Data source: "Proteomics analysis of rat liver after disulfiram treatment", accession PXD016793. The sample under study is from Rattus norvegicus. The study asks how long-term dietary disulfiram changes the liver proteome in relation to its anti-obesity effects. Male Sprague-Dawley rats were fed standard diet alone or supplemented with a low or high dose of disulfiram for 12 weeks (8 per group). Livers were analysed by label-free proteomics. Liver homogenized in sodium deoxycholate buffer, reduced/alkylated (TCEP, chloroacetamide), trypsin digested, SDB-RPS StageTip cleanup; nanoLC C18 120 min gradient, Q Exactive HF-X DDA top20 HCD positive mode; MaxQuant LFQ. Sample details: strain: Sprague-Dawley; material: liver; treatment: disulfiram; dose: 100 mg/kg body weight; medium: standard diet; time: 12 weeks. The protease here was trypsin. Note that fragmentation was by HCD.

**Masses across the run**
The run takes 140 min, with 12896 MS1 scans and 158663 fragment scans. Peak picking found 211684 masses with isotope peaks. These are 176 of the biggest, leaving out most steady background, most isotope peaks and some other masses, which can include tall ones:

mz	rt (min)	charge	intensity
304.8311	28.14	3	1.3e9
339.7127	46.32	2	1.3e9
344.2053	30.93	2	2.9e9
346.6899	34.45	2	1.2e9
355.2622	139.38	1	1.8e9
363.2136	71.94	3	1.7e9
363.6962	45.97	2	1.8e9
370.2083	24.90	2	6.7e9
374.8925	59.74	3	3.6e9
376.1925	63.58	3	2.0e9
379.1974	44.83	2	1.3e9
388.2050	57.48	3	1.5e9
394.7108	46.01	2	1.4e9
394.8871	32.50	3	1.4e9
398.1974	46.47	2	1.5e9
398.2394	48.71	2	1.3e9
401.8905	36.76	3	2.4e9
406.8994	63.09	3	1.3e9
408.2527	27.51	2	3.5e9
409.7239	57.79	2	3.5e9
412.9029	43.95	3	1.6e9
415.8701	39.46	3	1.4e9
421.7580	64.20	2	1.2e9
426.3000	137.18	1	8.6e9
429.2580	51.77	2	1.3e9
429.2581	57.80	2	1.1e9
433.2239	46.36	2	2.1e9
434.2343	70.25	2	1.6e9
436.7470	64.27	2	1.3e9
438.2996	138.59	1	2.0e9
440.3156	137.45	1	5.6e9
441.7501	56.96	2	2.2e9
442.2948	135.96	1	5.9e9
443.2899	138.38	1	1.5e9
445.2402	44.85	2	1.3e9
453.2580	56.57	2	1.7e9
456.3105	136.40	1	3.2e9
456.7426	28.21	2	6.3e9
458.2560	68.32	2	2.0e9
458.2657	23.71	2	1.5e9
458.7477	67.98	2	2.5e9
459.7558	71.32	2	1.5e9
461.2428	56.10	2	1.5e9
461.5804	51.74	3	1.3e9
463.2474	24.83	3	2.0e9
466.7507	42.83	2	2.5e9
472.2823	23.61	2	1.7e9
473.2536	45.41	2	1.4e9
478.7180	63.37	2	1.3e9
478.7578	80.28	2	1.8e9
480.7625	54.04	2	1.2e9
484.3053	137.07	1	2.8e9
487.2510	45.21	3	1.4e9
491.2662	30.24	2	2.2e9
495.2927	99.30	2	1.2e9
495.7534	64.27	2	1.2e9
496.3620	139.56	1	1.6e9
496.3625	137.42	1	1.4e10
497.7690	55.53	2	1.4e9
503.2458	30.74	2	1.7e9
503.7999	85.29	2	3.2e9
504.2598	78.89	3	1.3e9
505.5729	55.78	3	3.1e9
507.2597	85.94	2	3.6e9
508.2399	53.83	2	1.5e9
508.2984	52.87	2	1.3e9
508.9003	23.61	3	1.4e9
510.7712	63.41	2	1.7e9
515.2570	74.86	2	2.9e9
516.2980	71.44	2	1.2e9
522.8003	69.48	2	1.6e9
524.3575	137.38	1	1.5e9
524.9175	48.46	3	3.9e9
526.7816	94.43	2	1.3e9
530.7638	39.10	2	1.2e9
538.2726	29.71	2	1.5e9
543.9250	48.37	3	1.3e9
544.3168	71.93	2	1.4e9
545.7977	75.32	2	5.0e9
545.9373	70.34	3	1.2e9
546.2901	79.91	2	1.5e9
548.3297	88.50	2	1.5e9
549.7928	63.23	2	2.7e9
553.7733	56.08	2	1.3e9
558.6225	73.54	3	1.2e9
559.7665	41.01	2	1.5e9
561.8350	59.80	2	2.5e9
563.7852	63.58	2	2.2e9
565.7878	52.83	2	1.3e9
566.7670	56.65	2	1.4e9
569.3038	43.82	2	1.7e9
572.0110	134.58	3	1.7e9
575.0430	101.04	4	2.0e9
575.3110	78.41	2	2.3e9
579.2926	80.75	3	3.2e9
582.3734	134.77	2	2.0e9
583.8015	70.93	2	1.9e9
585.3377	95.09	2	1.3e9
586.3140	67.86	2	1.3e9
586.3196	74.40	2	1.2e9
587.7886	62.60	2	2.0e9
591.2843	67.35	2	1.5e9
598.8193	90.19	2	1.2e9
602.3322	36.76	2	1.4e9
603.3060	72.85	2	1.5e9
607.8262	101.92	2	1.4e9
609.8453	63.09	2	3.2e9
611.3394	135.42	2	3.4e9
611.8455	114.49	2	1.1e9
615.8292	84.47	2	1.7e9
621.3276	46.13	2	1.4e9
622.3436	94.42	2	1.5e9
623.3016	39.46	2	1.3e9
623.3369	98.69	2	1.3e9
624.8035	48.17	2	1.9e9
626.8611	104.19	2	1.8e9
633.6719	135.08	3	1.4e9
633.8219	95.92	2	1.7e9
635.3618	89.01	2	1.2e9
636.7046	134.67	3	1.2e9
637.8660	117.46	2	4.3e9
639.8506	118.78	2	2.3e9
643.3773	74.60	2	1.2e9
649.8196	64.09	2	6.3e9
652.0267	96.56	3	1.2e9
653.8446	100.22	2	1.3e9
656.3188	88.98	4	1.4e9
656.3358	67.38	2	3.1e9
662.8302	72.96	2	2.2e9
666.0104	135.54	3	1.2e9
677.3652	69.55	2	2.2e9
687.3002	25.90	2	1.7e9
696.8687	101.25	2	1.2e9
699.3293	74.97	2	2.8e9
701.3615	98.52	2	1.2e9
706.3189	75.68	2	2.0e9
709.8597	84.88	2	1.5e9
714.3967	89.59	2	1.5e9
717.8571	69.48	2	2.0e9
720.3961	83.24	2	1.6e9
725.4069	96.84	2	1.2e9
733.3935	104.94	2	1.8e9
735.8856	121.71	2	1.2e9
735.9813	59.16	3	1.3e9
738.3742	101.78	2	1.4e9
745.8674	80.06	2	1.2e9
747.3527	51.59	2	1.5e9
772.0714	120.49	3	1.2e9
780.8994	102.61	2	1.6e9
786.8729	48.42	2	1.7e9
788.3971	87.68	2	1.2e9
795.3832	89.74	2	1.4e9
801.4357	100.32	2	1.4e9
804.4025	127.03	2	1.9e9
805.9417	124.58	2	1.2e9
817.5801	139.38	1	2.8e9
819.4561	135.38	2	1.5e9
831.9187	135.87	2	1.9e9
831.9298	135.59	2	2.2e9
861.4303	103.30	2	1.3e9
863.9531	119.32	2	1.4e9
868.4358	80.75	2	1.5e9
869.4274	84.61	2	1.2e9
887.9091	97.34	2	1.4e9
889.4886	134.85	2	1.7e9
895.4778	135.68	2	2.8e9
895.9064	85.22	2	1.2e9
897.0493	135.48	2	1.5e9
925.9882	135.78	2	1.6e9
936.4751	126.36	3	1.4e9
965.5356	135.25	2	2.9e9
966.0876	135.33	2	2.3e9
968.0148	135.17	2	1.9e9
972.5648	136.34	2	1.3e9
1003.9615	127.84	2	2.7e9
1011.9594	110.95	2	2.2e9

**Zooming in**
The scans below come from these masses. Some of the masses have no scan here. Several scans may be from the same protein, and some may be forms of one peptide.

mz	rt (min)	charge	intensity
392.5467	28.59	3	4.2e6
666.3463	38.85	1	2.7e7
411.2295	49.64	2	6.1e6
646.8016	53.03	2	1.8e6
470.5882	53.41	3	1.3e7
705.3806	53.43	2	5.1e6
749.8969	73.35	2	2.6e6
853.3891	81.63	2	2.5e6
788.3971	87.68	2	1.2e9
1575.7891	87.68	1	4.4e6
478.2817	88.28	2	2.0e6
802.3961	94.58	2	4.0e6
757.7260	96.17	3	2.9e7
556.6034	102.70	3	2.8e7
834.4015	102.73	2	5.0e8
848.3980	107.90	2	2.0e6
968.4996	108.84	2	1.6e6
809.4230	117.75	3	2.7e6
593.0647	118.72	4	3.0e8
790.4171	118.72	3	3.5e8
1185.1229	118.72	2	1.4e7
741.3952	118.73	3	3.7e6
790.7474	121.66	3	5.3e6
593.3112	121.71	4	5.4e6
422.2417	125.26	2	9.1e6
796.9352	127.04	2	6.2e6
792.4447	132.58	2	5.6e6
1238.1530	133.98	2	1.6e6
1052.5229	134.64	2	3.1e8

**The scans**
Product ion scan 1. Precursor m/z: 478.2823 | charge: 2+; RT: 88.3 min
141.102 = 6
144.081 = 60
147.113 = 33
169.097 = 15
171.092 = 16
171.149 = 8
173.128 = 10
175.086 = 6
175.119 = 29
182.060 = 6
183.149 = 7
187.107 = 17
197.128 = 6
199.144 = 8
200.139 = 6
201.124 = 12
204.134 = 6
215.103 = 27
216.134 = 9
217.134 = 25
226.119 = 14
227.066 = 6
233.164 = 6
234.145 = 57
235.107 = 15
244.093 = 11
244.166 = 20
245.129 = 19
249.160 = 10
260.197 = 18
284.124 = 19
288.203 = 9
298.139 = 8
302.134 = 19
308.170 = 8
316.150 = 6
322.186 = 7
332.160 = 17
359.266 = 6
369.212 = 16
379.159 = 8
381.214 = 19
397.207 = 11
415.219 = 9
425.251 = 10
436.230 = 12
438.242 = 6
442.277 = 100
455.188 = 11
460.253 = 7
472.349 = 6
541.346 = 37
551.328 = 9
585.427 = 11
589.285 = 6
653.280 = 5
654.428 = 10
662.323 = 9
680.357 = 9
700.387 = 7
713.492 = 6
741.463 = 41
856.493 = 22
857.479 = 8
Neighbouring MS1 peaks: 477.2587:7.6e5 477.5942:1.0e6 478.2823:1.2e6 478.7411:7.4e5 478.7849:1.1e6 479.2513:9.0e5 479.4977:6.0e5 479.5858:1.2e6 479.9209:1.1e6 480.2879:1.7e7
Best match: VDSLVPIGR
Probability: 99%
From: ATP synthase F(1) complex subunit alpha, mitochondrial (Atp5f1a, P15999)
Explained peaks: 175.12: y1; 187.11: a2; 215.10: b2; 284.12: b3-H2O; 298.14: int(DSL-H2O); 302.13: b3; 316.15: int(DSL); 397.21: b4-H2O; 415.22: b4; 425.25: y4-NH3; 442.28: y4; 541.35: y5; 654.43: y6; 741.46: y7; 856.49: y8

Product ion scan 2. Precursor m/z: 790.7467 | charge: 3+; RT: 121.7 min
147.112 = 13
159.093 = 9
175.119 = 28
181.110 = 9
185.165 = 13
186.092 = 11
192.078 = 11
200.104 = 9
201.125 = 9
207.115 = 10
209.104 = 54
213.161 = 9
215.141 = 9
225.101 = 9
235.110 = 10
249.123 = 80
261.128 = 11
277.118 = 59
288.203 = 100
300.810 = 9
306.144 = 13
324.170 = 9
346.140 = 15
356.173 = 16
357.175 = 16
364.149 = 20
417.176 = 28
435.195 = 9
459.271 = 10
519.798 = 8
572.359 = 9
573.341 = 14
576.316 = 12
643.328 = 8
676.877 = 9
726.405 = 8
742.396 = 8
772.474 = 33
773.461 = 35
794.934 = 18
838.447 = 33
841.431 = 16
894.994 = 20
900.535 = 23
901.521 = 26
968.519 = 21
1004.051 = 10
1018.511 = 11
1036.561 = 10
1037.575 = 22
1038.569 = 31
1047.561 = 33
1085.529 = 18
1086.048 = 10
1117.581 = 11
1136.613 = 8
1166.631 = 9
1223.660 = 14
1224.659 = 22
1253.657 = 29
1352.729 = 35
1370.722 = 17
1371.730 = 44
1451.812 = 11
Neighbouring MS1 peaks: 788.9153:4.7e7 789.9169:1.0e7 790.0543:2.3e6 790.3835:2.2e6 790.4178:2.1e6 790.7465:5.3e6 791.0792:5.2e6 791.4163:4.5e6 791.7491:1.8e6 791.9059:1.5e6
Best match: FESAFLSHVVSQHQSLLGN[Deamidated]IR
Probability: 75%
Could also be: FESAFLSHVVSQHQ[Deamidated]SLLGNIR (confidence 20%)
From: ATP synthase F(1) complex subunit alpha, mitochondrial (Atp5f1a, P15999)
Explained peaks (best match): 175.12: y1; 201.13: int(LS); 225.10: int(SH); 249.12: a2; 277.12: b2; 288.20: y2; 306.14: int(SAF); 324.17: int(SHV); 346.14: b3-H2O; 364.15: b3; 417.18: b4-H2O; 435.20: b4; 519.80: y9++; 573.34: y5; 676.88: y12++; 726.41: y13++; 773.46: y7; 794.93: y14++; 838.45: y15++; 894.99: y16++; 901.52: y8; 968.52: y17++; 1004.05: y18++; 1018.51: b9; 1038.57: y9; 1047.56: y19++; 1117.58: b10; 1166.63: y10; 1253.66: y11; 1352.73: y12; 1451.81: y13

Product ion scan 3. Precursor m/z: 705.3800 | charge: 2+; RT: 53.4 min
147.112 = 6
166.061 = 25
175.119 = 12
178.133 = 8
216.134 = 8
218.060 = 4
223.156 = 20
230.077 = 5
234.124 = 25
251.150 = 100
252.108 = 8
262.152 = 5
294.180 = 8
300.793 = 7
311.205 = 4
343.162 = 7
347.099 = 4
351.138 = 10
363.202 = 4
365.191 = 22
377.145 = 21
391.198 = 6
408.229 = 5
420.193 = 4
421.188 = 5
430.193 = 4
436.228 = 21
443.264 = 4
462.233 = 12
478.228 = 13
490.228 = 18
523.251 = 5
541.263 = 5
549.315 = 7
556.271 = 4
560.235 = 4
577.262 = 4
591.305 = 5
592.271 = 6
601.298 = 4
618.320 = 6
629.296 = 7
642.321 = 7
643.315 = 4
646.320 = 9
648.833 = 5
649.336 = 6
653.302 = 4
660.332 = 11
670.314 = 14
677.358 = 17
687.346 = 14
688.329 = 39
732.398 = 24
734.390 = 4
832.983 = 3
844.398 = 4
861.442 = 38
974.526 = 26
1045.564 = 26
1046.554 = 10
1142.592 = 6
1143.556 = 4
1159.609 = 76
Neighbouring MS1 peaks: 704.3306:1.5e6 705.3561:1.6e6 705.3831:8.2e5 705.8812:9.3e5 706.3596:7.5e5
Best match: LHNAIEGTAQLSR
Probability: 99%
From: H/ACA ribonucleoprotein complex subunit DKC1 (Dkc1, P40615)
Explained peaks: 175.12: y1; 223.16: a2; 251.15: b2; 252.11: int(HN); 262.15: y2; 365.19: b3; 436.23: b4; 549.32: b5; 618.32: b12++; 648.83: y12++; 649.34: y12++ isotope; 732.40: y7; 861.44: y8; 974.53: y9; 1045.56: y10; 1159.61: y11

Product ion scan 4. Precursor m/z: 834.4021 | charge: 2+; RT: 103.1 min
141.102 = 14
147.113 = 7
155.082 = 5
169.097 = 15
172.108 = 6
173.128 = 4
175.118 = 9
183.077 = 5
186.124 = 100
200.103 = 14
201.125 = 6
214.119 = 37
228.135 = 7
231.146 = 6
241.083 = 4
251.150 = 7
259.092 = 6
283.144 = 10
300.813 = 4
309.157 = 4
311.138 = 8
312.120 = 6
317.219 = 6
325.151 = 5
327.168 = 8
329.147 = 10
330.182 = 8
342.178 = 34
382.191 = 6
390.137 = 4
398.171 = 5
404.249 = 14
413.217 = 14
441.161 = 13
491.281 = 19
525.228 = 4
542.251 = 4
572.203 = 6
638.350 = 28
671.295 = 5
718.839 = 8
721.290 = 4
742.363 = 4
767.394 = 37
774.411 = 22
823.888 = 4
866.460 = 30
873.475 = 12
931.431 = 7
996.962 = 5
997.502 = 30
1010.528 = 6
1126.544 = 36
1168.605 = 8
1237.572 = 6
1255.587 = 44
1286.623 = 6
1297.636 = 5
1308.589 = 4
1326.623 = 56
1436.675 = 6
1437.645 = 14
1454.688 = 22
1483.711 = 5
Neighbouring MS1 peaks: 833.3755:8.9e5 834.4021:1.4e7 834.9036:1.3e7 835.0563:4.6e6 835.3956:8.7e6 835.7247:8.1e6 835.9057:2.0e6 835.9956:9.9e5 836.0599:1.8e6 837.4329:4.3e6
Best match: NVQAEEMVEFSSGLK
Probability: 99%
From: ATP synthase F(1) complex subunit alpha, mitochondrial (Atp5f1a, P15999)
Explained peaks: 147.11: y1; 172.11: int(QA-CO); 186.12: a2; 200.10: int(QA); 214.12: b2; 228.14: int(VQ); 241.08: int(EE-H2O); 259.09: int(EE); 317.22: y3; 325.15: b3-NH3; 329.15: int(QAE); 342.18: b3; 404.25: y4; 413.22: b4; 491.28: y5; 525.23: b5-NH3; 542.25: b5; 638.35: y6; 671.30: b6; 718.84: y13-H2O++; 767.39: y7; 866.46: y8; 997.50: y9; 1126.54: y10; 1237.57: y11-H2O; 1255.59: y11; 1326.62: y12; 1436.68: y13-H2O; 1437.65: y13-NH3; 1454.69: y13

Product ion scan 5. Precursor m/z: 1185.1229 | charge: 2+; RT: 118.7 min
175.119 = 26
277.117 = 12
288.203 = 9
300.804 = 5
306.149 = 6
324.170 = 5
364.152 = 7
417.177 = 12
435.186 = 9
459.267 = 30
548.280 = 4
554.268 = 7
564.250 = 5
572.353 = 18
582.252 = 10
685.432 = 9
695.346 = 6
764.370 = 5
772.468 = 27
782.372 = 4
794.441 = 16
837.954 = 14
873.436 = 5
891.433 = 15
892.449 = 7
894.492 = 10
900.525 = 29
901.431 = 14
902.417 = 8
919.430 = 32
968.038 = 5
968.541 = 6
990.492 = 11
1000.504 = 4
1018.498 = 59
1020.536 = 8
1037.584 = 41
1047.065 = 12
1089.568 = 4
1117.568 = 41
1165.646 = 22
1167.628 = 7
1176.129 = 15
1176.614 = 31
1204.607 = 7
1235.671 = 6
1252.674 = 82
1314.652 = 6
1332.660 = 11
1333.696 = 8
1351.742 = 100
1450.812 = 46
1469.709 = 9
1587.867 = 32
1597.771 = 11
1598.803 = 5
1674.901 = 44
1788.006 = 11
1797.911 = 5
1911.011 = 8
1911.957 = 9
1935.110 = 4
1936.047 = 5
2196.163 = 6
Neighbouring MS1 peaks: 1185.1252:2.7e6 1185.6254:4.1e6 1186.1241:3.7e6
Best match: FESAFLSHVVSQHQSLLGNIR
Probability: 99%
From: ATP synthase F(1) complex subunit alpha, mitochondrial (Atp5f1a, P15999)
Explained peaks: 175.12: y1; 277.12: b2; 288.20: y2; 364.15: b3; 417.18: b4-H2O; 435.19: b4; 459.27: y4; 564.25: b5-H2O; 572.35: y5; 582.25: b5; 685.43: y6; 695.35: b6; 764.37: b7-H2O; 772.47: y7; 782.37: b7; 794.44: y14++; 837.95: y15++; 891.43: a8; 894.49: y16++; 900.53: y8; 901.43: b8-H2O; 919.43: b8; 968.04: y17++; 968.54: y17++ isotope; 1000.50: b9-H2O; 1018.50: b9; 1037.58: y9; 1047.07: y19++; 1089.57: b20-NH3++; 1117.57: b10; 1165.65: y10; 1176.13: parent-H2O++; 1176.61: parent-NH3++; 1204.61: b11; 1252.67: y11; 1314.65: b12-H2O; 1332.66: b12; 1351.74: y12; 1450.81: y13; 1469.71: b13; 1587.87: y14; 1597.77: b14; 1674.90: y15; 1788.01: y16; 1797.91: b16

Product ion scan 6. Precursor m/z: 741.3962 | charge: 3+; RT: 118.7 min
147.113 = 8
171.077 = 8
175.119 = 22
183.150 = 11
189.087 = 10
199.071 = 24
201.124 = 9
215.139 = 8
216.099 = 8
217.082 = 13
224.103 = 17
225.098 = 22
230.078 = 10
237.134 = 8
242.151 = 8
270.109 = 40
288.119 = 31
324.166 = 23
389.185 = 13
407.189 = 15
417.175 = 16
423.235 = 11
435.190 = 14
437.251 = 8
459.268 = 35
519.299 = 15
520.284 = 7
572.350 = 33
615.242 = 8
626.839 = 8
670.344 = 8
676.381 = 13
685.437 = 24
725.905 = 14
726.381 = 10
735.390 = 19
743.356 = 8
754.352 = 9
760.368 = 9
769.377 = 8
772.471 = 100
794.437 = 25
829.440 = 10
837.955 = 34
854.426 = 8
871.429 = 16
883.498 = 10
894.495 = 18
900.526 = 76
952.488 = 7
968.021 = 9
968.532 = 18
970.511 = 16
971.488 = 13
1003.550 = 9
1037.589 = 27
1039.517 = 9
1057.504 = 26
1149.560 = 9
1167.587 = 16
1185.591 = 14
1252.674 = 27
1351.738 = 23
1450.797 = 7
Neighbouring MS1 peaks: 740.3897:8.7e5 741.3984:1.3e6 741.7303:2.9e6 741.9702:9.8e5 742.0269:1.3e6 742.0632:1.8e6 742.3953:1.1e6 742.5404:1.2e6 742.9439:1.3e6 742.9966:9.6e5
Relative to scan 5, this peptide measures about 147.06 Da lighter. The two peak together, so the shorter may have broken off the longer in the ion source. Recurring here: scan 5's y9, y11, y12, y13, y14++, y15++, y16++ and y17++. Moved by the same mass: scan 5's b3 to 217.08 (b2 here), b4 to 288.12 (b3 here), b5 to 435.19 (b4 here), b9 to 871.43 (b8 here), b10 to 970.51 (b9 here).
Best match: ESAFLSHVVSQHQSLLGNIR
Probability: 99%
From: ATP synthase F(1) complex subunit alpha, mitochondrial (Atp5f1a, P15999)
Explained peaks: 175.12: y1; 189.09: a2; 199.07: b2-H2O; 201.12: int(LS); 216.10: int(SQ); 217.08: b2; 225.10: int(SH); 237.13: int(HV); 270.11: b3-H2O; 288.12: b3; 324.17: int(SHV); 407.19: a4; 417.18: b4-H2O; 423.24: int(SHVV); 435.19: b4; 437.25: int(LSHV); 459.27: y4; 519.30: y9++; 572.35: y5; 626.84: y11++; 676.38: y12++; 685.44: y6; 725.91: y13++; 735.39: parent-H2O+++; 754.35: b7-H2O; 760.37: b14-H2O++; 769.38: b14++; 772.47: y7; 794.44: y14++; 829.44: y15-NH3++; 837.96: y15++; 871.43: b8; 883.50: y8-NH3; 894.50: y16++; 900.53: y8; 952.49: b9-H2O; 968.02: y17++; 970.51: b9; 1003.55: y18++; 1037.59: y9; 1039.52: b10-H2O; 1167.59: b11-H2O; 1185.59: b11; 1252.67: y11; 1351.74: y12; 1450.80: y13

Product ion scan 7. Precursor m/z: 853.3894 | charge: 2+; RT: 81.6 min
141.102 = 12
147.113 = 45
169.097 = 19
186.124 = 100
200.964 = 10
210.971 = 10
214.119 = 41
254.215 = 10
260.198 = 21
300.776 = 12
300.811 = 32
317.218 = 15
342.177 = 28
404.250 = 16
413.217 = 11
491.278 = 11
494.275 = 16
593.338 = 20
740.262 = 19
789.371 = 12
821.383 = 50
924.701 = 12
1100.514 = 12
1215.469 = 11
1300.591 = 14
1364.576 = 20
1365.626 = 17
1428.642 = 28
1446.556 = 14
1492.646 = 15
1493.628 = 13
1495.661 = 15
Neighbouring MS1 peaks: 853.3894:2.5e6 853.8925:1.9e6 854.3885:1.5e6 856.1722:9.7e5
Relative to scan 4, this peptide measures about 37.97 Da heavier. Shared peaks include scan 4's b2, b3, b4, y1, y3, y4 and y5. Moved by the same mass: that scan's y12 to 1364.58, y13 to 1492.65.
Best match: NVQAEEM[Oxidation]VEFSSGLK + a sodium ion in place of a proton (+21.982 Da) (site open)
Probability: 90%
From: ATP synthase F(1) complex subunit alpha, mitochondrial (Atp5f1a, P15999)
Explained peaks: 147.11: y1; 186.12: a2; 214.12: b2; 260.20: y2; 317.22: y3; 342.18: b3; 404.25: y4; 413.22: b4; 491.28: y5; 789.37: y7; 1364.58: y12; 1446.56: b13; 1492.65: y13; 1495.66: b14-CH4SO

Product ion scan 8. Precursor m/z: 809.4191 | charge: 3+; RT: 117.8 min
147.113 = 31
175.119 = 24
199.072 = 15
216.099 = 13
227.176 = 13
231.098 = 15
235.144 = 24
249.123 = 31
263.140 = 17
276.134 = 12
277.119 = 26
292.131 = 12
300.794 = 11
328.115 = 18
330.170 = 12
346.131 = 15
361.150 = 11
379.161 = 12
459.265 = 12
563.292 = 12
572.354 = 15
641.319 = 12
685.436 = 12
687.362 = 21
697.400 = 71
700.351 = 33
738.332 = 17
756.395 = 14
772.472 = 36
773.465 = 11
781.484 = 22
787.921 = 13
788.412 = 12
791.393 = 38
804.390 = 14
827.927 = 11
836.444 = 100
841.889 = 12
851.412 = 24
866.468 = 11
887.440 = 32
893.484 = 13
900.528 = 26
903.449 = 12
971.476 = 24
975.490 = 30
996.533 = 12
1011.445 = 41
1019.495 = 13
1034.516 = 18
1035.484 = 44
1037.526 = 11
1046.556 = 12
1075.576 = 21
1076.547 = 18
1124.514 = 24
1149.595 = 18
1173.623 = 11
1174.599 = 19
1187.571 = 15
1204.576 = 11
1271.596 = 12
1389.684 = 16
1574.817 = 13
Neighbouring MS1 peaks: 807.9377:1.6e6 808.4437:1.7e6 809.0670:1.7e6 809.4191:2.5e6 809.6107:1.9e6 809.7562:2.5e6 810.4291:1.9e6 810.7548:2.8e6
Best match: no peptide assigned

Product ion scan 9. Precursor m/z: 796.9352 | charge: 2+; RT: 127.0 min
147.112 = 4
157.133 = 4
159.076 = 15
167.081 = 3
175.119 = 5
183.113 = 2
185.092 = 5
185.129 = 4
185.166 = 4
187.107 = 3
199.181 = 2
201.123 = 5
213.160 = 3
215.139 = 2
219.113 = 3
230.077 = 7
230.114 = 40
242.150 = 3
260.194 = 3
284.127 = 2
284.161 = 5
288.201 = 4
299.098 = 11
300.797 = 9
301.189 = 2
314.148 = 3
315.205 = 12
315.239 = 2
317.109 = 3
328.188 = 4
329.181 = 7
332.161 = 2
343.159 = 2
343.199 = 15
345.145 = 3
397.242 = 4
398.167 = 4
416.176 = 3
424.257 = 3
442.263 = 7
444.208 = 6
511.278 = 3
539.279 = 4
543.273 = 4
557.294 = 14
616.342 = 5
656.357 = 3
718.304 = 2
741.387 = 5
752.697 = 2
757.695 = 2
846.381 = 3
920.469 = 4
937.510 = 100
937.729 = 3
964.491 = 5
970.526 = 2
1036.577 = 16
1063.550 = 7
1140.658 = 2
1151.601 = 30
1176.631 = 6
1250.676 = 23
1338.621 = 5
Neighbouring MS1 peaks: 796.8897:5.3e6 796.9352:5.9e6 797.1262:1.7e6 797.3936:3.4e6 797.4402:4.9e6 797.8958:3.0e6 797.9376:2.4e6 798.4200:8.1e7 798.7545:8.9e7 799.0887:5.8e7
Best match: TGAIVDVPVGD[Dehydrated]ELLGR
Probability: 65%
Could also be: TGAIVDVPVGDE[Dehydrated]LLGR (confidence 20%)
From: ATP synthase F(1) complex subunit alpha, mitochondrial (Atp5f1a, P15999)
Explained peaks (best match): 157.13: int(AI-CO); 159.08: b2; 175.12: y1; 185.13: int(AI); 185.17: int(IV-CO); 213.16: int(IV); 230.11: b3; 242.15: int(GAI); 315.21: a4; 328.19: int(IVD); 343.20: b4; 424.26: b5-H2O; 442.26: b5; 539.28: b6-H2O; 557.29: b6; 656.36: b7; 741.39: y7; 937.51: y9; 1036.58: y10; 1151.60: y11; 1250.68: y12

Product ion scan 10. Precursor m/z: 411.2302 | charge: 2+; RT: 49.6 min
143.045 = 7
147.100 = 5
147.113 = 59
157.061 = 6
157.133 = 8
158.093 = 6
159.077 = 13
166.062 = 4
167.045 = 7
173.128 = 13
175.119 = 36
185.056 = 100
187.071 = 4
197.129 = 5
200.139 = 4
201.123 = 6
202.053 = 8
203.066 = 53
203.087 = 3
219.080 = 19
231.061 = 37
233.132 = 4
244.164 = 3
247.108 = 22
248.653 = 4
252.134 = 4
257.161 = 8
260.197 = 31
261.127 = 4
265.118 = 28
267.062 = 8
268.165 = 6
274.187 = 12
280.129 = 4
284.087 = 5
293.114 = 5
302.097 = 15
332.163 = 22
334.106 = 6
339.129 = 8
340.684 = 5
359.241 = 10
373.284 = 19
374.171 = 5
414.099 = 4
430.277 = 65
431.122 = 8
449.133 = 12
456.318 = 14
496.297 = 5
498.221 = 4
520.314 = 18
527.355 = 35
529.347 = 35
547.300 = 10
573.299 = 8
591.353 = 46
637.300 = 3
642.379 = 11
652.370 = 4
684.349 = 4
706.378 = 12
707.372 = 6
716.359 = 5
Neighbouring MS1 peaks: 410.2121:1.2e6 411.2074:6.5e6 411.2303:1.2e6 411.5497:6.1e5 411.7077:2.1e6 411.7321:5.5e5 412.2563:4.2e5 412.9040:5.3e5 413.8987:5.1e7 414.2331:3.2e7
Best match: EYVGVVR
Probability: 85%
From: H/ACA ribonucleoprotein complex subunit DKC1 (Dkc1, P40615)
Explained peaks: 158.09: y1-NH3; 175.12: y1; 257.16: y2-NH3; 265.12: a2; 274.19: y2; 293.11: b2; 374.17: b3-H2O; 430.28: y4; 529.35: y5
Probably mixed in: DDAM[Oxidation]LLK, 2+, precursor 411.21. Ions: 147.11: y1; 231.06: b2; 260.20: y2; 302.10: b3; 373.28: y3; 449.13: b4; 520.31: y4; 591.35: y5; 706.38: y6

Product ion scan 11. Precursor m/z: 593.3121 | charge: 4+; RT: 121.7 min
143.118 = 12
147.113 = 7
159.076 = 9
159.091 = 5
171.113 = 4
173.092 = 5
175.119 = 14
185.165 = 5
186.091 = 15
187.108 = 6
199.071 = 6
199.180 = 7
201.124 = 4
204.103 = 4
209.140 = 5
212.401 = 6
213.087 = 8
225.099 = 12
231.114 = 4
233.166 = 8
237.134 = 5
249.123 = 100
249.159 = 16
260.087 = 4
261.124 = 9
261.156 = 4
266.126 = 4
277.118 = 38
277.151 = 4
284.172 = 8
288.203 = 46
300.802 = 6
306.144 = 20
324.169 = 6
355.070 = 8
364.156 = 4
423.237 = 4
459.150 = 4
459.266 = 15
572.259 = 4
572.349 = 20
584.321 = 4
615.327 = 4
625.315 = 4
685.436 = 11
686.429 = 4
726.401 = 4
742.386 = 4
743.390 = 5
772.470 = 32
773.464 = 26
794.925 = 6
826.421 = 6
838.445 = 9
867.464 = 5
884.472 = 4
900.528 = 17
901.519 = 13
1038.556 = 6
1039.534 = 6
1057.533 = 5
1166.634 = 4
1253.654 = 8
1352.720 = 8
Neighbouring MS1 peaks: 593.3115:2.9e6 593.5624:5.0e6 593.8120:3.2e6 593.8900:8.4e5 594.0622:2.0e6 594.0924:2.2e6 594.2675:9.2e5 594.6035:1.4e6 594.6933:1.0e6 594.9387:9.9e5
Relative to scan 5, this peptide measures about 0.99 Da heavier. Recurring here: scan 5's b2, b3, y1, y2, y4, y5, y6 and y7. Shifted by that mass: that scan's y8 to 901.52, y9 to 1038.56, y10 to 1166.63, y11 to 1253.65, y12 to 1352.72.
Best match: FESAFLSHVVSQHQ[Deamidated]SLLGNIR
Probability: 60%
Could also be: FESAFLSHVVSQ[Deamidated]HQSLLGNIR (confidence 35%)
From: ATP synthase F(1) complex subunit alpha, mitochondrial (Atp5f1a, P15999)
Explained peaks (best match): 143.12: int(LG-CO); 159.08: int(SA); 171.11: int(LG); 175.12: y1; 187.11: int(VS); 201.12: int(LS); 209.14: int(HV-CO); 225.10: int(SH); 237.13: int(HV); 249.12: a2; 266.13: int(QH); 277.12: b2; 288.20: y2; 306.14: int(SAF); 324.17: int(SHV); 364.16: b3; 423.24: int(SHVV); 459.27: y4; 572.35: y5; 685.44: y6; 726.40: y13++; 772.47: y7; 794.93: y14++; 838.45: y15++; 884.47: y8-NH3; 901.52: y8; 1038.56: y9; 1166.63: y10; 1253.65: y11; 1352.72: y12

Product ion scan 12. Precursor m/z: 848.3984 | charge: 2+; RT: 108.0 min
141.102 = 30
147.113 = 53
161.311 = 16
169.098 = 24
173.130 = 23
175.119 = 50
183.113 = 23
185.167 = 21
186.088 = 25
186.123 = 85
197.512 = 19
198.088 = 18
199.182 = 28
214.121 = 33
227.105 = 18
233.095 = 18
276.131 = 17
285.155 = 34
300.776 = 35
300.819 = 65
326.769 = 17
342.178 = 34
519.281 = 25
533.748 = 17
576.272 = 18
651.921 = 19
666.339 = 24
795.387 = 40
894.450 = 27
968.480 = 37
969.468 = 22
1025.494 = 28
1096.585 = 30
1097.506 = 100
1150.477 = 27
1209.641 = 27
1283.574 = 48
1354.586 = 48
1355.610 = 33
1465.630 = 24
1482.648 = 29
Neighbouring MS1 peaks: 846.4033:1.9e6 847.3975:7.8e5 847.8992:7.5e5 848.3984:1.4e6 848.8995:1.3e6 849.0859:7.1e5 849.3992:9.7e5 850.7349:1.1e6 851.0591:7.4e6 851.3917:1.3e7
Best match: NVQAEEMVEFS[Formyl]SGLK
Probability: 45%
Could also be: NVQAEEMVEFSS[Formyl]GLK (confidence 45%)
From: ATP synthase F(1) complex subunit alpha, mitochondrial (Atp5f1a, P15999)
Explained peaks (best match): 147.11: y1; 186.12: a2; 214.12: b2; 342.18: b3; 519.28: y5; 666.34: y6; 795.39: y7; 894.45: y8; 1025.49: y9; 1283.57: y11; 1465.63: y13-NH3

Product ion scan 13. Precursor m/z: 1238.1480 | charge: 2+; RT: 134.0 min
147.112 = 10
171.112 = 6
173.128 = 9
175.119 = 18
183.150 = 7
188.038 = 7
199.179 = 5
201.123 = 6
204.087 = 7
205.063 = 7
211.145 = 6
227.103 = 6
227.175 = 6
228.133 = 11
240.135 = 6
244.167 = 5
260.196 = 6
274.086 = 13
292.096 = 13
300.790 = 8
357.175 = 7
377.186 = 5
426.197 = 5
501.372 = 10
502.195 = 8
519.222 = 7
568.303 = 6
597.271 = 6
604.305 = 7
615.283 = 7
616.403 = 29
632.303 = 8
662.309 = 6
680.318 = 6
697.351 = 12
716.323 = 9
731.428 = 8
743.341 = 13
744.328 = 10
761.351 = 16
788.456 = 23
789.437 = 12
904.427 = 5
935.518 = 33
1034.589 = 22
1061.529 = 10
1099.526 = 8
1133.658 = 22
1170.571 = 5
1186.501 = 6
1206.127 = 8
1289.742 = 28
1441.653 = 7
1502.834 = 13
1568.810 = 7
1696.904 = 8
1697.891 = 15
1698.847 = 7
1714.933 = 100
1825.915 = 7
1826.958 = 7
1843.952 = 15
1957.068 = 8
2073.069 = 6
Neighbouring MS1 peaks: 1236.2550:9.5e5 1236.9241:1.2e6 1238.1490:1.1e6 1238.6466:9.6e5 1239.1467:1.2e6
Best match: GM[Oxidation]SLNLEPDNVGVVVFGN[Deamidated]DKLIK
Probability: 99%
From: ATP synthase F(1) complex subunit alpha, mitochondrial (Atp5f1a, P15999)
Explained peaks: 147.11: y1; 173.13: int(SL-CO); 199.18: int(LI-CO); 201.12: int(SL); 205.06: b2; 227.10: int(EP); 227.18: int(LI); 228.13: int(LN); 260.20: y2; 274.09: b3-H2O; 292.10: b3; 357.18: int(NLE); 426.20: int(PDNV); 501.37: y4; 502.20: b5-NH3; 519.22: b5; 615.28: b6-NH3; 616.40: y5; 632.30: b6; 697.35: b7-CH4SO; 731.43: y6; 743.34: b7-H2O; 744.33: b7-NH3; 761.35: b7; 788.46: y7; 935.52: y8; 1034.59: y9; 1099.53: b21-H2O++; 1133.66: y10; 1289.74: y12; 1502.83: y14; 1696.90: y16-H2O; 1697.89: y16-NH3; 1714.93: y16; 1826.96: y17-NH3; 1843.95: y17; 1957.07: y18

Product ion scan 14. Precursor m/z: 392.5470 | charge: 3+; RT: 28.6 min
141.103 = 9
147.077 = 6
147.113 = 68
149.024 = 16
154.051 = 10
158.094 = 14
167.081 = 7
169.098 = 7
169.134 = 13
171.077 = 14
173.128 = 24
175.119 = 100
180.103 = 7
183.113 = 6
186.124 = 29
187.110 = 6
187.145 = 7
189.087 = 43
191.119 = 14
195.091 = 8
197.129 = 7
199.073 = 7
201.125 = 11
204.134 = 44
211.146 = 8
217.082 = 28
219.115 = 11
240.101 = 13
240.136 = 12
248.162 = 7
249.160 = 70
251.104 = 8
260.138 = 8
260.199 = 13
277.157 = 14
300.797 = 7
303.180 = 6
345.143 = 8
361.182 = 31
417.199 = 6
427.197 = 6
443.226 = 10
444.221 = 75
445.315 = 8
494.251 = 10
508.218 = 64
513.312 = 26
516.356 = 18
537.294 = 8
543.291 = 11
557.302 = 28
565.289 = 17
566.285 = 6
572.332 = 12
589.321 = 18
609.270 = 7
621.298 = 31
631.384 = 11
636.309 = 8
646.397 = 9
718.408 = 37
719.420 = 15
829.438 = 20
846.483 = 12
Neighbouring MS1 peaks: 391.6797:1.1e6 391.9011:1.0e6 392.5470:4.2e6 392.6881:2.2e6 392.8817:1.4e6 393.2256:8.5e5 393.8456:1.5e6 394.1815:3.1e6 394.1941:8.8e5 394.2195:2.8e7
Best match: ISEQSDAK[Carbamidomethyl]LK
Probability: 85%
From: ATP synthase F(1) complex subunit alpha, mitochondrial (Atp5f1a, P15999)
Explained peaks: 147.11: y1; 173.13: a2; 183.11: b2-H2O; 201.13: b2; 260.20: y2; 445.32: y3; 516.36: y4; 631.38: y5; 718.41: y6; 829.44: y7-NH3; 846.48: y7

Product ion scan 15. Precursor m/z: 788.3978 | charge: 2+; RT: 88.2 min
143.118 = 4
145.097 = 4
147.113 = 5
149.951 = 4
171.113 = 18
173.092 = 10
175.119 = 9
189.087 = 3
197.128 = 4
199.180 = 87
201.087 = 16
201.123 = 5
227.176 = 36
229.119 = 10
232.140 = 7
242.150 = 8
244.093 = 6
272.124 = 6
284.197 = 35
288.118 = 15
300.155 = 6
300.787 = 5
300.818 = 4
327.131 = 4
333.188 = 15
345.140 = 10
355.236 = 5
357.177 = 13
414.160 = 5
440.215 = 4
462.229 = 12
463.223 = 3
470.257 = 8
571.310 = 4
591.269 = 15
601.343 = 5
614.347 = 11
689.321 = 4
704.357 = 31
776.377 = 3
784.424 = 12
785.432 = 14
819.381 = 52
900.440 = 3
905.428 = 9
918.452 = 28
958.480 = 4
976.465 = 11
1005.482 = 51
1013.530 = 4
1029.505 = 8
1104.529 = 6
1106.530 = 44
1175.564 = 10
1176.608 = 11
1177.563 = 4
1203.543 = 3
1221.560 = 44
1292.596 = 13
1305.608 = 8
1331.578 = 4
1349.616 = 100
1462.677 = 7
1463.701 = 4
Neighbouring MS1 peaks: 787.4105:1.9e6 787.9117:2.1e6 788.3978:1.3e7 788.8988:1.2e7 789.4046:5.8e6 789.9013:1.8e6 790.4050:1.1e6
Best match: ILGADTSVDLEETGR
Probability: 99%
From: ATP synthase F(1) complex subunit alpha, mitochondrial (Atp5f1a, P15999)
Explained peaks: 143.12: int(LG-CO); 171.11: int(LG); 175.12: y1; 189.09: int(TS); 199.18: a2; 201.12: int(DL-CO); 227.18: b2; 229.12: int(DL); 232.14: y2; 242.15: int(LGA); 244.09: int(GAD); 284.20: b3; 288.12: int(ADT); 333.19: y3; 345.14: int(GADT); 355.24: b4; 357.18: int(LGAD); 462.23: y4; 470.26: b5; 571.31: b6; 591.27: y5; 704.36: y6; 819.38: y7; 900.44: y8-H2O; 918.45: y8; 1005.48: y9; 1106.53: y10; 1203.54: y11-H2O; 1221.56: y11; 1292.60: y12; 1349.62: y13

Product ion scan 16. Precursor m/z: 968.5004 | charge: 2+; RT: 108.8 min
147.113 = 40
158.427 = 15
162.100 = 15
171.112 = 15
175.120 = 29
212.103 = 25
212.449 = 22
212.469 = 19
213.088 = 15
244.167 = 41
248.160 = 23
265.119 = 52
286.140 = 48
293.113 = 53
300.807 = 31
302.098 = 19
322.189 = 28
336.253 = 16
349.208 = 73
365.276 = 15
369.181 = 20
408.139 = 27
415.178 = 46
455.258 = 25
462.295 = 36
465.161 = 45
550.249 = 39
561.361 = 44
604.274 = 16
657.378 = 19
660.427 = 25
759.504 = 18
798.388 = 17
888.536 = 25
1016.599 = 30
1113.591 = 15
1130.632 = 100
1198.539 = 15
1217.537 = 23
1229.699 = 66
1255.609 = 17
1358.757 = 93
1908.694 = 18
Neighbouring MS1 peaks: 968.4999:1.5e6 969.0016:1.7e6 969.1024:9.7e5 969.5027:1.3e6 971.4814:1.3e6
Best match: YEDGIEVNQEVVVITTK
Probability: 99%
From: H/ACA ribonucleoprotein complex subunit DKC1 (Dkc1, P40615)
Explained peaks: 147.11: y1; 171.11: int(GI); 248.16: y2; 265.12: a2; 286.14: int(DGI); 293.11: b2; 302.10: int(EDG); 349.21: y3; 408.14: b3; 462.30: y4; 465.16: b4; 561.36: y5; 660.43: y6; 759.50: y7; 888.54: y8; 1016.60: y9; 1130.63: y10; 1229.70: y11; 1358.76: y12

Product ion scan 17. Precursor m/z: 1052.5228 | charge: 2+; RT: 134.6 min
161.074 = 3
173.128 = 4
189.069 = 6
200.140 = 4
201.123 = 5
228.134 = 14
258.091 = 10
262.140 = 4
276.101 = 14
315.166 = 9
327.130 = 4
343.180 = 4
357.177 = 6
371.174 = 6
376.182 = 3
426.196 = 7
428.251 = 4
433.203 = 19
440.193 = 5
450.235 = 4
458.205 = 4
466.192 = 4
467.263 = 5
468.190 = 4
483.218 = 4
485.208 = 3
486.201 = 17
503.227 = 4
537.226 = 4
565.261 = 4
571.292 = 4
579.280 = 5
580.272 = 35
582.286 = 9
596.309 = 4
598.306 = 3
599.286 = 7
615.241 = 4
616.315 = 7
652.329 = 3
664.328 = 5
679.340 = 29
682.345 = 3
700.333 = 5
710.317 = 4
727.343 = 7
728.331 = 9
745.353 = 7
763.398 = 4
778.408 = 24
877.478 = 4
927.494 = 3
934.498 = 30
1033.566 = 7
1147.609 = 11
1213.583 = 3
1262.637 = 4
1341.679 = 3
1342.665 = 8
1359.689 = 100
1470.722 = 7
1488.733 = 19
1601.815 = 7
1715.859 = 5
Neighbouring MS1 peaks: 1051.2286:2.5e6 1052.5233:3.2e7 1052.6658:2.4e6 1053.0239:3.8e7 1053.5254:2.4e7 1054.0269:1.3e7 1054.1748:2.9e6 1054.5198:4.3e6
Best match: GMSLNLEPDNVGVVVFGNDK
Probability: 99%
From: ATP synthase F(1) complex subunit alpha, mitochondrial (Atp5f1a, P15999)
Explained peaks: 161.07: a2; 173.13: int(SL-CO); 189.07: b2; 200.14: int(LN-CO); 201.12: int(SL); 228.13: int(LN); 258.09: b3-H2O; 262.14: y2; 276.10: b3; 315.17: int(SLN); 327.13: int(PDN); 357.18: int(NLE); 371.17: b4-H2O; 376.18: y3; 426.20: int(PDNV); 428.25: int(SLNL); 433.20: y4; 483.22: int(PDNVG); 486.20: b5-NH3; 503.23: b5; 580.27: y5; 582.29: int(PDNVGV); 598.31: b6-H2O; 599.29: b6-NH3; 616.32: b6; 679.34: y6; 727.34: b7-H2O; 728.33: b7-NH3; 745.35: b7; 778.41: y7; 877.48: y8; 934.50: y9; 1033.57: y10; 1147.61: y11; 1262.64: y12; 1341.68: y13-H2O; 1342.67: y13-NH3; 1359.69: y13; 1470.72: y14-H2O; 1488.73: y14; 1601.82: y15; 1715.86: y16

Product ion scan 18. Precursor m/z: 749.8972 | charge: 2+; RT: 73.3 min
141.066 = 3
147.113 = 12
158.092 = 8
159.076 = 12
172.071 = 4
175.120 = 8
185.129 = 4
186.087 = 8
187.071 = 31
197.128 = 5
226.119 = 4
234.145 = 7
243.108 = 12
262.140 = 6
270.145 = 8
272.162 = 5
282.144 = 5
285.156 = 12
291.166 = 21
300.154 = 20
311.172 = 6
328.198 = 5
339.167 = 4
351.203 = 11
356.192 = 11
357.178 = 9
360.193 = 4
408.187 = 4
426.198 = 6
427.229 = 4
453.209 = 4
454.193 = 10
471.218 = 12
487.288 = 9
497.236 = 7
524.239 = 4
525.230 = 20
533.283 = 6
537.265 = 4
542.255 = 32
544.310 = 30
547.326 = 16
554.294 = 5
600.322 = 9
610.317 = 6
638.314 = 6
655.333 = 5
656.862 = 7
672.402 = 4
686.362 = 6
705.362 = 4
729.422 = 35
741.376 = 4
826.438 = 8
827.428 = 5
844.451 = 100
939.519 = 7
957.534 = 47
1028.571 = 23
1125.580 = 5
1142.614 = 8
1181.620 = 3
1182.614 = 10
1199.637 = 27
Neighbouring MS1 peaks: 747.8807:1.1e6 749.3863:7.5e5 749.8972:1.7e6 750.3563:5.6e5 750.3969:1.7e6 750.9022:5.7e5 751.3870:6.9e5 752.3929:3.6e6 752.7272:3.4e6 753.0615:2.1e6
Best match: DALGNAIDGKGPVGSK
Probability: 99%
From: ATP synthase F(1) complex subunit alpha, mitochondrial (Atp5f1a, P15999)
Explained peaks: 147.11: y1; 158.09: int(NA-CO); 159.08: a2; 172.07: int(GN); 185.13: int(AL); 186.09: int(NA); 187.07: b2; 197.13: int(PV); 234.15: y2; 243.11: int(GNA); 272.16: a3; 282.14: b3-H2O; 285.16: int(LGN); 291.17: y3; 300.15: b3; 311.17: int(GPVG); 339.17: b4-H2O; 356.19: int(ALGN); 357.18: b4; 453.21: b5-H2O; 454.19: b5-NH3; 471.22: b5; 487.29: y5; 524.24: b6-H2O; 525.23: b6-NH3; 542.26: b6; 544.31: y6; 600.32: y13++; 638.31: b7-NH3; 655.33: b7; 656.86: y14++; 672.40: y7; 729.42: y8; 741.38: parent-NH3++; 826.44: y9-H2O; 827.43: y9-NH3; 844.45: y9; 939.52: y10-H2O; 957.53: y10; 1028.57: y11; 1125.58: y12-NH3; 1142.61: y12; 1181.62: y13-H2O; 1182.61: y13-NH3; 1199.64: y13

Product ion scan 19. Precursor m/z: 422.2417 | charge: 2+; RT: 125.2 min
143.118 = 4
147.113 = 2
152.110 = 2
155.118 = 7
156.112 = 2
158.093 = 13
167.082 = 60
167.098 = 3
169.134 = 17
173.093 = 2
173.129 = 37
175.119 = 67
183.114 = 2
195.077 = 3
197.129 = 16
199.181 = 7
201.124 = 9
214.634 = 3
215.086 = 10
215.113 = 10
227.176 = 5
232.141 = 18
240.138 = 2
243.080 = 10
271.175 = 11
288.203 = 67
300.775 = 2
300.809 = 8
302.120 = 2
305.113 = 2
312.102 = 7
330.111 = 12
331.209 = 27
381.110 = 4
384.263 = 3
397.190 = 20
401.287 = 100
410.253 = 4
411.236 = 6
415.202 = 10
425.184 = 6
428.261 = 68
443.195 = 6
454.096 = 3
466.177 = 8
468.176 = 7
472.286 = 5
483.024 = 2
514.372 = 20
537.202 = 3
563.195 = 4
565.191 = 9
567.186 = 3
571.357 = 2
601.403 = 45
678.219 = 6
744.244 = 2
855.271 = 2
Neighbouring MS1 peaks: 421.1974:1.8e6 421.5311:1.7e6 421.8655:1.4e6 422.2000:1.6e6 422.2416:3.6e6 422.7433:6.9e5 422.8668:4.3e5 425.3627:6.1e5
Best match: Q[Ammonia-loss]MSLLLR
Probability: 75%
From: ATP synthase F(1) complex subunit alpha, mitochondrial (Atp5f1a, P15999), if the peptide is right
Explained peaks: 158.09: y1-NH3; 173.13: int(SL-CO); 175.12: y1; 183.11: int(SL-H2O); 199.18: int(LL-CO); 201.12: int(SL); 215.09: a2; 227.18: int(LL); 243.08: b2; 271.18: y2-NH3; 288.20: y2; 302.12: a3; 312.10: b3-H2O; 330.11: b3; 384.26: y3-NH3; 401.29: y3; 415.20: a4; 425.18: b4-H2O; 443.20: b4; 514.37: y4; 601.40: y5

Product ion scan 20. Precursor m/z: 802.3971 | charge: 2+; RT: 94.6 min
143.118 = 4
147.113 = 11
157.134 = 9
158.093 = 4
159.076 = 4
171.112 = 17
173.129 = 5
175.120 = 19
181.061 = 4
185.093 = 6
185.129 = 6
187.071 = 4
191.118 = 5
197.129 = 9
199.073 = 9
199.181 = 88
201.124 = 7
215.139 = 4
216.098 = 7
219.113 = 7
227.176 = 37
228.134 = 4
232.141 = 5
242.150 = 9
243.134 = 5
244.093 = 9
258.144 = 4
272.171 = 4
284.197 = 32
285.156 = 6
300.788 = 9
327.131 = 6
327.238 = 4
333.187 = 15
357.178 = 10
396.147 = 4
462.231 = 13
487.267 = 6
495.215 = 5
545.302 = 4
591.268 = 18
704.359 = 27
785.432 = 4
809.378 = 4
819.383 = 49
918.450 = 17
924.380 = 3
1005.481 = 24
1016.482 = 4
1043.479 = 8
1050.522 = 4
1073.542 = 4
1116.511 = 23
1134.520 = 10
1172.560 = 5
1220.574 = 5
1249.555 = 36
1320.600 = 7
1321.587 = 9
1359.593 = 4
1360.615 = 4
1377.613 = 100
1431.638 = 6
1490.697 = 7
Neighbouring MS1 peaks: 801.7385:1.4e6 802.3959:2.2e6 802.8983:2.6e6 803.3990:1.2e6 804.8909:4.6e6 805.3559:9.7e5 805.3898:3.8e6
Against scan 15, the neutral mass is about 28.00 Da heavier. Recurring here: scan 15's y2, y3, y4, y5, y6, y7, y8 and y9. Moved by the same mass: that scan's y10 to 1134.52, y11 to 1249.56, y12 to 1320.60, y13 to 1377.61.
Best match: ILGADT[Formyl]SVDLEETGR
Probability: 90%
From: ATP synthase F(1) complex subunit alpha, mitochondrial (Atp5f1a, P15999)
Explained peaks: 143.12: int(LG-CO); 158.09: y1-NH3; 159.08: int(TG); 171.11: int(LG); 175.12: y1; 187.07: int(AD); 199.18: a2; 215.14: int(LE-CO); 227.18: b2; 232.14: y2; 242.15: int(LGA); 243.13: int(LE); 244.09: int(GAD); 284.20: b3; 333.19: y3; 357.18: int(LGAD); 462.23: y4; 591.27: y5; 704.36: y6; 819.38: y7; 918.45: y8; 1005.48: y9; 1116.51: y10-H2O; 1134.52: y10; 1249.56: y11; 1320.60: y12; 1359.59: y13-H2O; 1377.61: y13; 1490.70: y14

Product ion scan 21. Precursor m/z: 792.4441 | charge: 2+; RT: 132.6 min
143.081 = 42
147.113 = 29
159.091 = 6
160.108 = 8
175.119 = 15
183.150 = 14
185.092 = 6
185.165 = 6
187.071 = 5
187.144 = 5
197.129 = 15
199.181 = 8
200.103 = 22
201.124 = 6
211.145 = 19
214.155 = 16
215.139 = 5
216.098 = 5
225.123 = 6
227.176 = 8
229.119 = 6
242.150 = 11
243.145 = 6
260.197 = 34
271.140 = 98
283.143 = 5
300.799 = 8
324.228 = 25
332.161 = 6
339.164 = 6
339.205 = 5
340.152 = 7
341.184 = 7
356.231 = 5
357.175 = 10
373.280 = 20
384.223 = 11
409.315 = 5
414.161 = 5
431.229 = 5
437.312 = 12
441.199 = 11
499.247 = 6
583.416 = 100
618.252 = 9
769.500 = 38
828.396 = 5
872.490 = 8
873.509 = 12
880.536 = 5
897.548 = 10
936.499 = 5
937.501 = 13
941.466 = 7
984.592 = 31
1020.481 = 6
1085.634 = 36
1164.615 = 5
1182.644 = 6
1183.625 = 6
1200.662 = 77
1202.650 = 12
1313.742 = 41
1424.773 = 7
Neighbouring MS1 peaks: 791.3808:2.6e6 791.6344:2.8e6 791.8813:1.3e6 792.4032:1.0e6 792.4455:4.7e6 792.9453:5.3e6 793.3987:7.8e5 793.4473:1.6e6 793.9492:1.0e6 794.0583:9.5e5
Best match: AAQLDTSQWPLLLK
Probability: 99%
From: H/ACA ribonucleoprotein complex subunit DKC1 (Dkc1, P40615)
Explained peaks: 143.08: b2; 147.11: y1; 159.09: Imm-W; 183.15: int(PL-CO); 199.18: int(LL-CO); 200.10: int(AQ); 201.12: int(LD-CO); 211.15: int(PL); 214.16: int(QL-CO); 216.10: int(SQ); 227.18: int(LL); 229.12: int(LD); 242.15: int(QL); 243.15: a3; 260.20: y2; 271.14: b3; 324.23: int(PLL); 356.23: a4; 357.18: int(QLD); 373.28: y3; 384.22: b4; 437.31: int(PLLL); 499.25: b5; 583.42: y5; 769.50: y6; 880.54: y7-NH3; 897.55: y7; 984.59: y8; 1085.63: y9; 1182.64: y10-H2O; 1183.63: y10-NH3; 1200.66: y10; 1313.74: y11; 1424.77: y12-NH3

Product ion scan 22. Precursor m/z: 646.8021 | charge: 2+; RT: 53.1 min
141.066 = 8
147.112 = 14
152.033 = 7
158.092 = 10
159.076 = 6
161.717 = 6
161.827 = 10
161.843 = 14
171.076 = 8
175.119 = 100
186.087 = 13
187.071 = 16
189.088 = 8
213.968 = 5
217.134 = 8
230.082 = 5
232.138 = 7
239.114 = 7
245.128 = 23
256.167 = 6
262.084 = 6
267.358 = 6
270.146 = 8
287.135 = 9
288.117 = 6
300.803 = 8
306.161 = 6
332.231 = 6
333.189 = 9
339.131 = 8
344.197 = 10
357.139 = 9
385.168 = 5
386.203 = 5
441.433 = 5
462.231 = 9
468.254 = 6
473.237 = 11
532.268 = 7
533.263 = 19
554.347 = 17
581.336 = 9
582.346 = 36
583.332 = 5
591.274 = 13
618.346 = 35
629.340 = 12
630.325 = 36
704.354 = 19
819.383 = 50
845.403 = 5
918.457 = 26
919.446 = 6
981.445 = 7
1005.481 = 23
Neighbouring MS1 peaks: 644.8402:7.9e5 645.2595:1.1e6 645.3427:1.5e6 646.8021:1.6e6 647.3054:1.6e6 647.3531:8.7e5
Relative to scan 15, this peptide measures about 283.19 Da lighter. Recurring here: that scan's y2, y3, y4, y5, y6, y7, y8 and y9. Shifted by that mass: that scan's b5 to 187.07 (b2 here), b6 to 288.12 (b3 here).
Best match: ADTSVDLEETGR
Probability: 99%
From: ATP synthase F(1) complex subunit alpha, mitochondrial (Atp5f1a, P15999)
Explained peaks: 158.09: y1-NH3; 159.08: a2; 171.08: int(TS-H2O); 175.12: y1; 187.07: b2; 189.09: int(TS); 232.14: y2; 288.12: b3; 333.19: y3; 357.14: b4-H2O; 462.23: y4; 591.27: y5; 704.35: y6; 819.38: y7; 918.46: y8; 1005.48: y9

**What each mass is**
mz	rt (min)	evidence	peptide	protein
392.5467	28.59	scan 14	ISEQSDAK[Carbamidomethyl]LK	Atp5f1a
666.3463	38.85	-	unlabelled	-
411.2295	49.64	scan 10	EYVGVVR	Dkc1
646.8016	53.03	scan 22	ADTSVDLEETGR	Atp5f1a
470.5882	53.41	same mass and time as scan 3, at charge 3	LHNAIEGTAQLSR	Dkc1
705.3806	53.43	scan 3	LHNAIEGTAQLSR	Dkc1
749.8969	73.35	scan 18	DALGNAIDGKGPVGSK	Atp5f1a
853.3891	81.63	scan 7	NVQAEEM[Oxidation]VEFSSGLK, carrying a sodium ion in place of a proton (+21.982 Da) at an undetermined site	Atp5f1a
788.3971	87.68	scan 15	ILGADTSVDLEETGR	Atp5f1a
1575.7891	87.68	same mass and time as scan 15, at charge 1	ILGADTSVDLEETGR	Atp5f1a
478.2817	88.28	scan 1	VDSLVPIGR	Atp5f1a
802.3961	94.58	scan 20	ILGADT[Formyl]SVDLEETGR	Atp5f1a
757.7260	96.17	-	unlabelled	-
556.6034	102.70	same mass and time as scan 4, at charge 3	NVQAEEMVEFSSGLK	Atp5f1a
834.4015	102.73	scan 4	NVQAEEMVEFSSGLK	Atp5f1a
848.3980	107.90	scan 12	NVQAEEMVEFS[Formyl]SGLK (site uncertain)	Atp5f1a
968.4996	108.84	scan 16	YEDGIEVNQEVVVITTK	Dkc1
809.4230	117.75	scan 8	unlabelled	-
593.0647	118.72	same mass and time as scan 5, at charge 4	FESAFLSHVVSQHQSLLGNIR	Atp5f1a
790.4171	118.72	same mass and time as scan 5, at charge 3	FESAFLSHVVSQHQSLLGNIR	Atp5f1a
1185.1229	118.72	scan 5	FESAFLSHVVSQHQSLLGNIR	Atp5f1a
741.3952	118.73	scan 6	ESAFLSHVVSQHQSLLGNIR	Atp5f1a
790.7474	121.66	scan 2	FESAFLSHVVSQHQSLLGN[Deamidated]IR (site uncertain)	Atp5f1a
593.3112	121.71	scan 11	FESAFLSHVVSQHQ[Deamidated]SLLGNIR (site uncertain)	Atp5f1a
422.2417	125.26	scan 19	Q[Ammonia-loss]MSLLLR (uncertain)	Atp5f1a, if the peptide is right
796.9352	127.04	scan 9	TGAIVDVPVGD[Dehydrated]ELLGR (site uncertain)	Atp5f1a
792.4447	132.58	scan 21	AAQLDTSQWPLLLK	Dkc1
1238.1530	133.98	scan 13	GM[Oxidation]SLNLEPDNVGVVVFGN[Deamidated]DKLIK	Atp5f1a
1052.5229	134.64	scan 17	GMSLNLEPDNVGVVVFGNDK	Atp5f1a

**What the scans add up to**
- Scans 1, 2, 4, 5, 6, 7, 9, 11, 12, 13, 14, 15, 17, 18, 20 and 22: 11 peptides of ATP synthase F(1) complex subunit alpha, mitochondrial (Atp5f1a, P15999). These scans cover residues 59-73, 89-126, 134-149, 152-167, 196-204, 507-527 and 532-541 of its 553 residues. Scan 19 may belong here too.
- Scans 3, 10, 16 and 21: 4 peptides of H/ACA ribonucleoprotein complex subunit DKC1 (Dkc1, P40615). These scans cover residues 45-58, 153-172 and 324-340 of its 509 residues.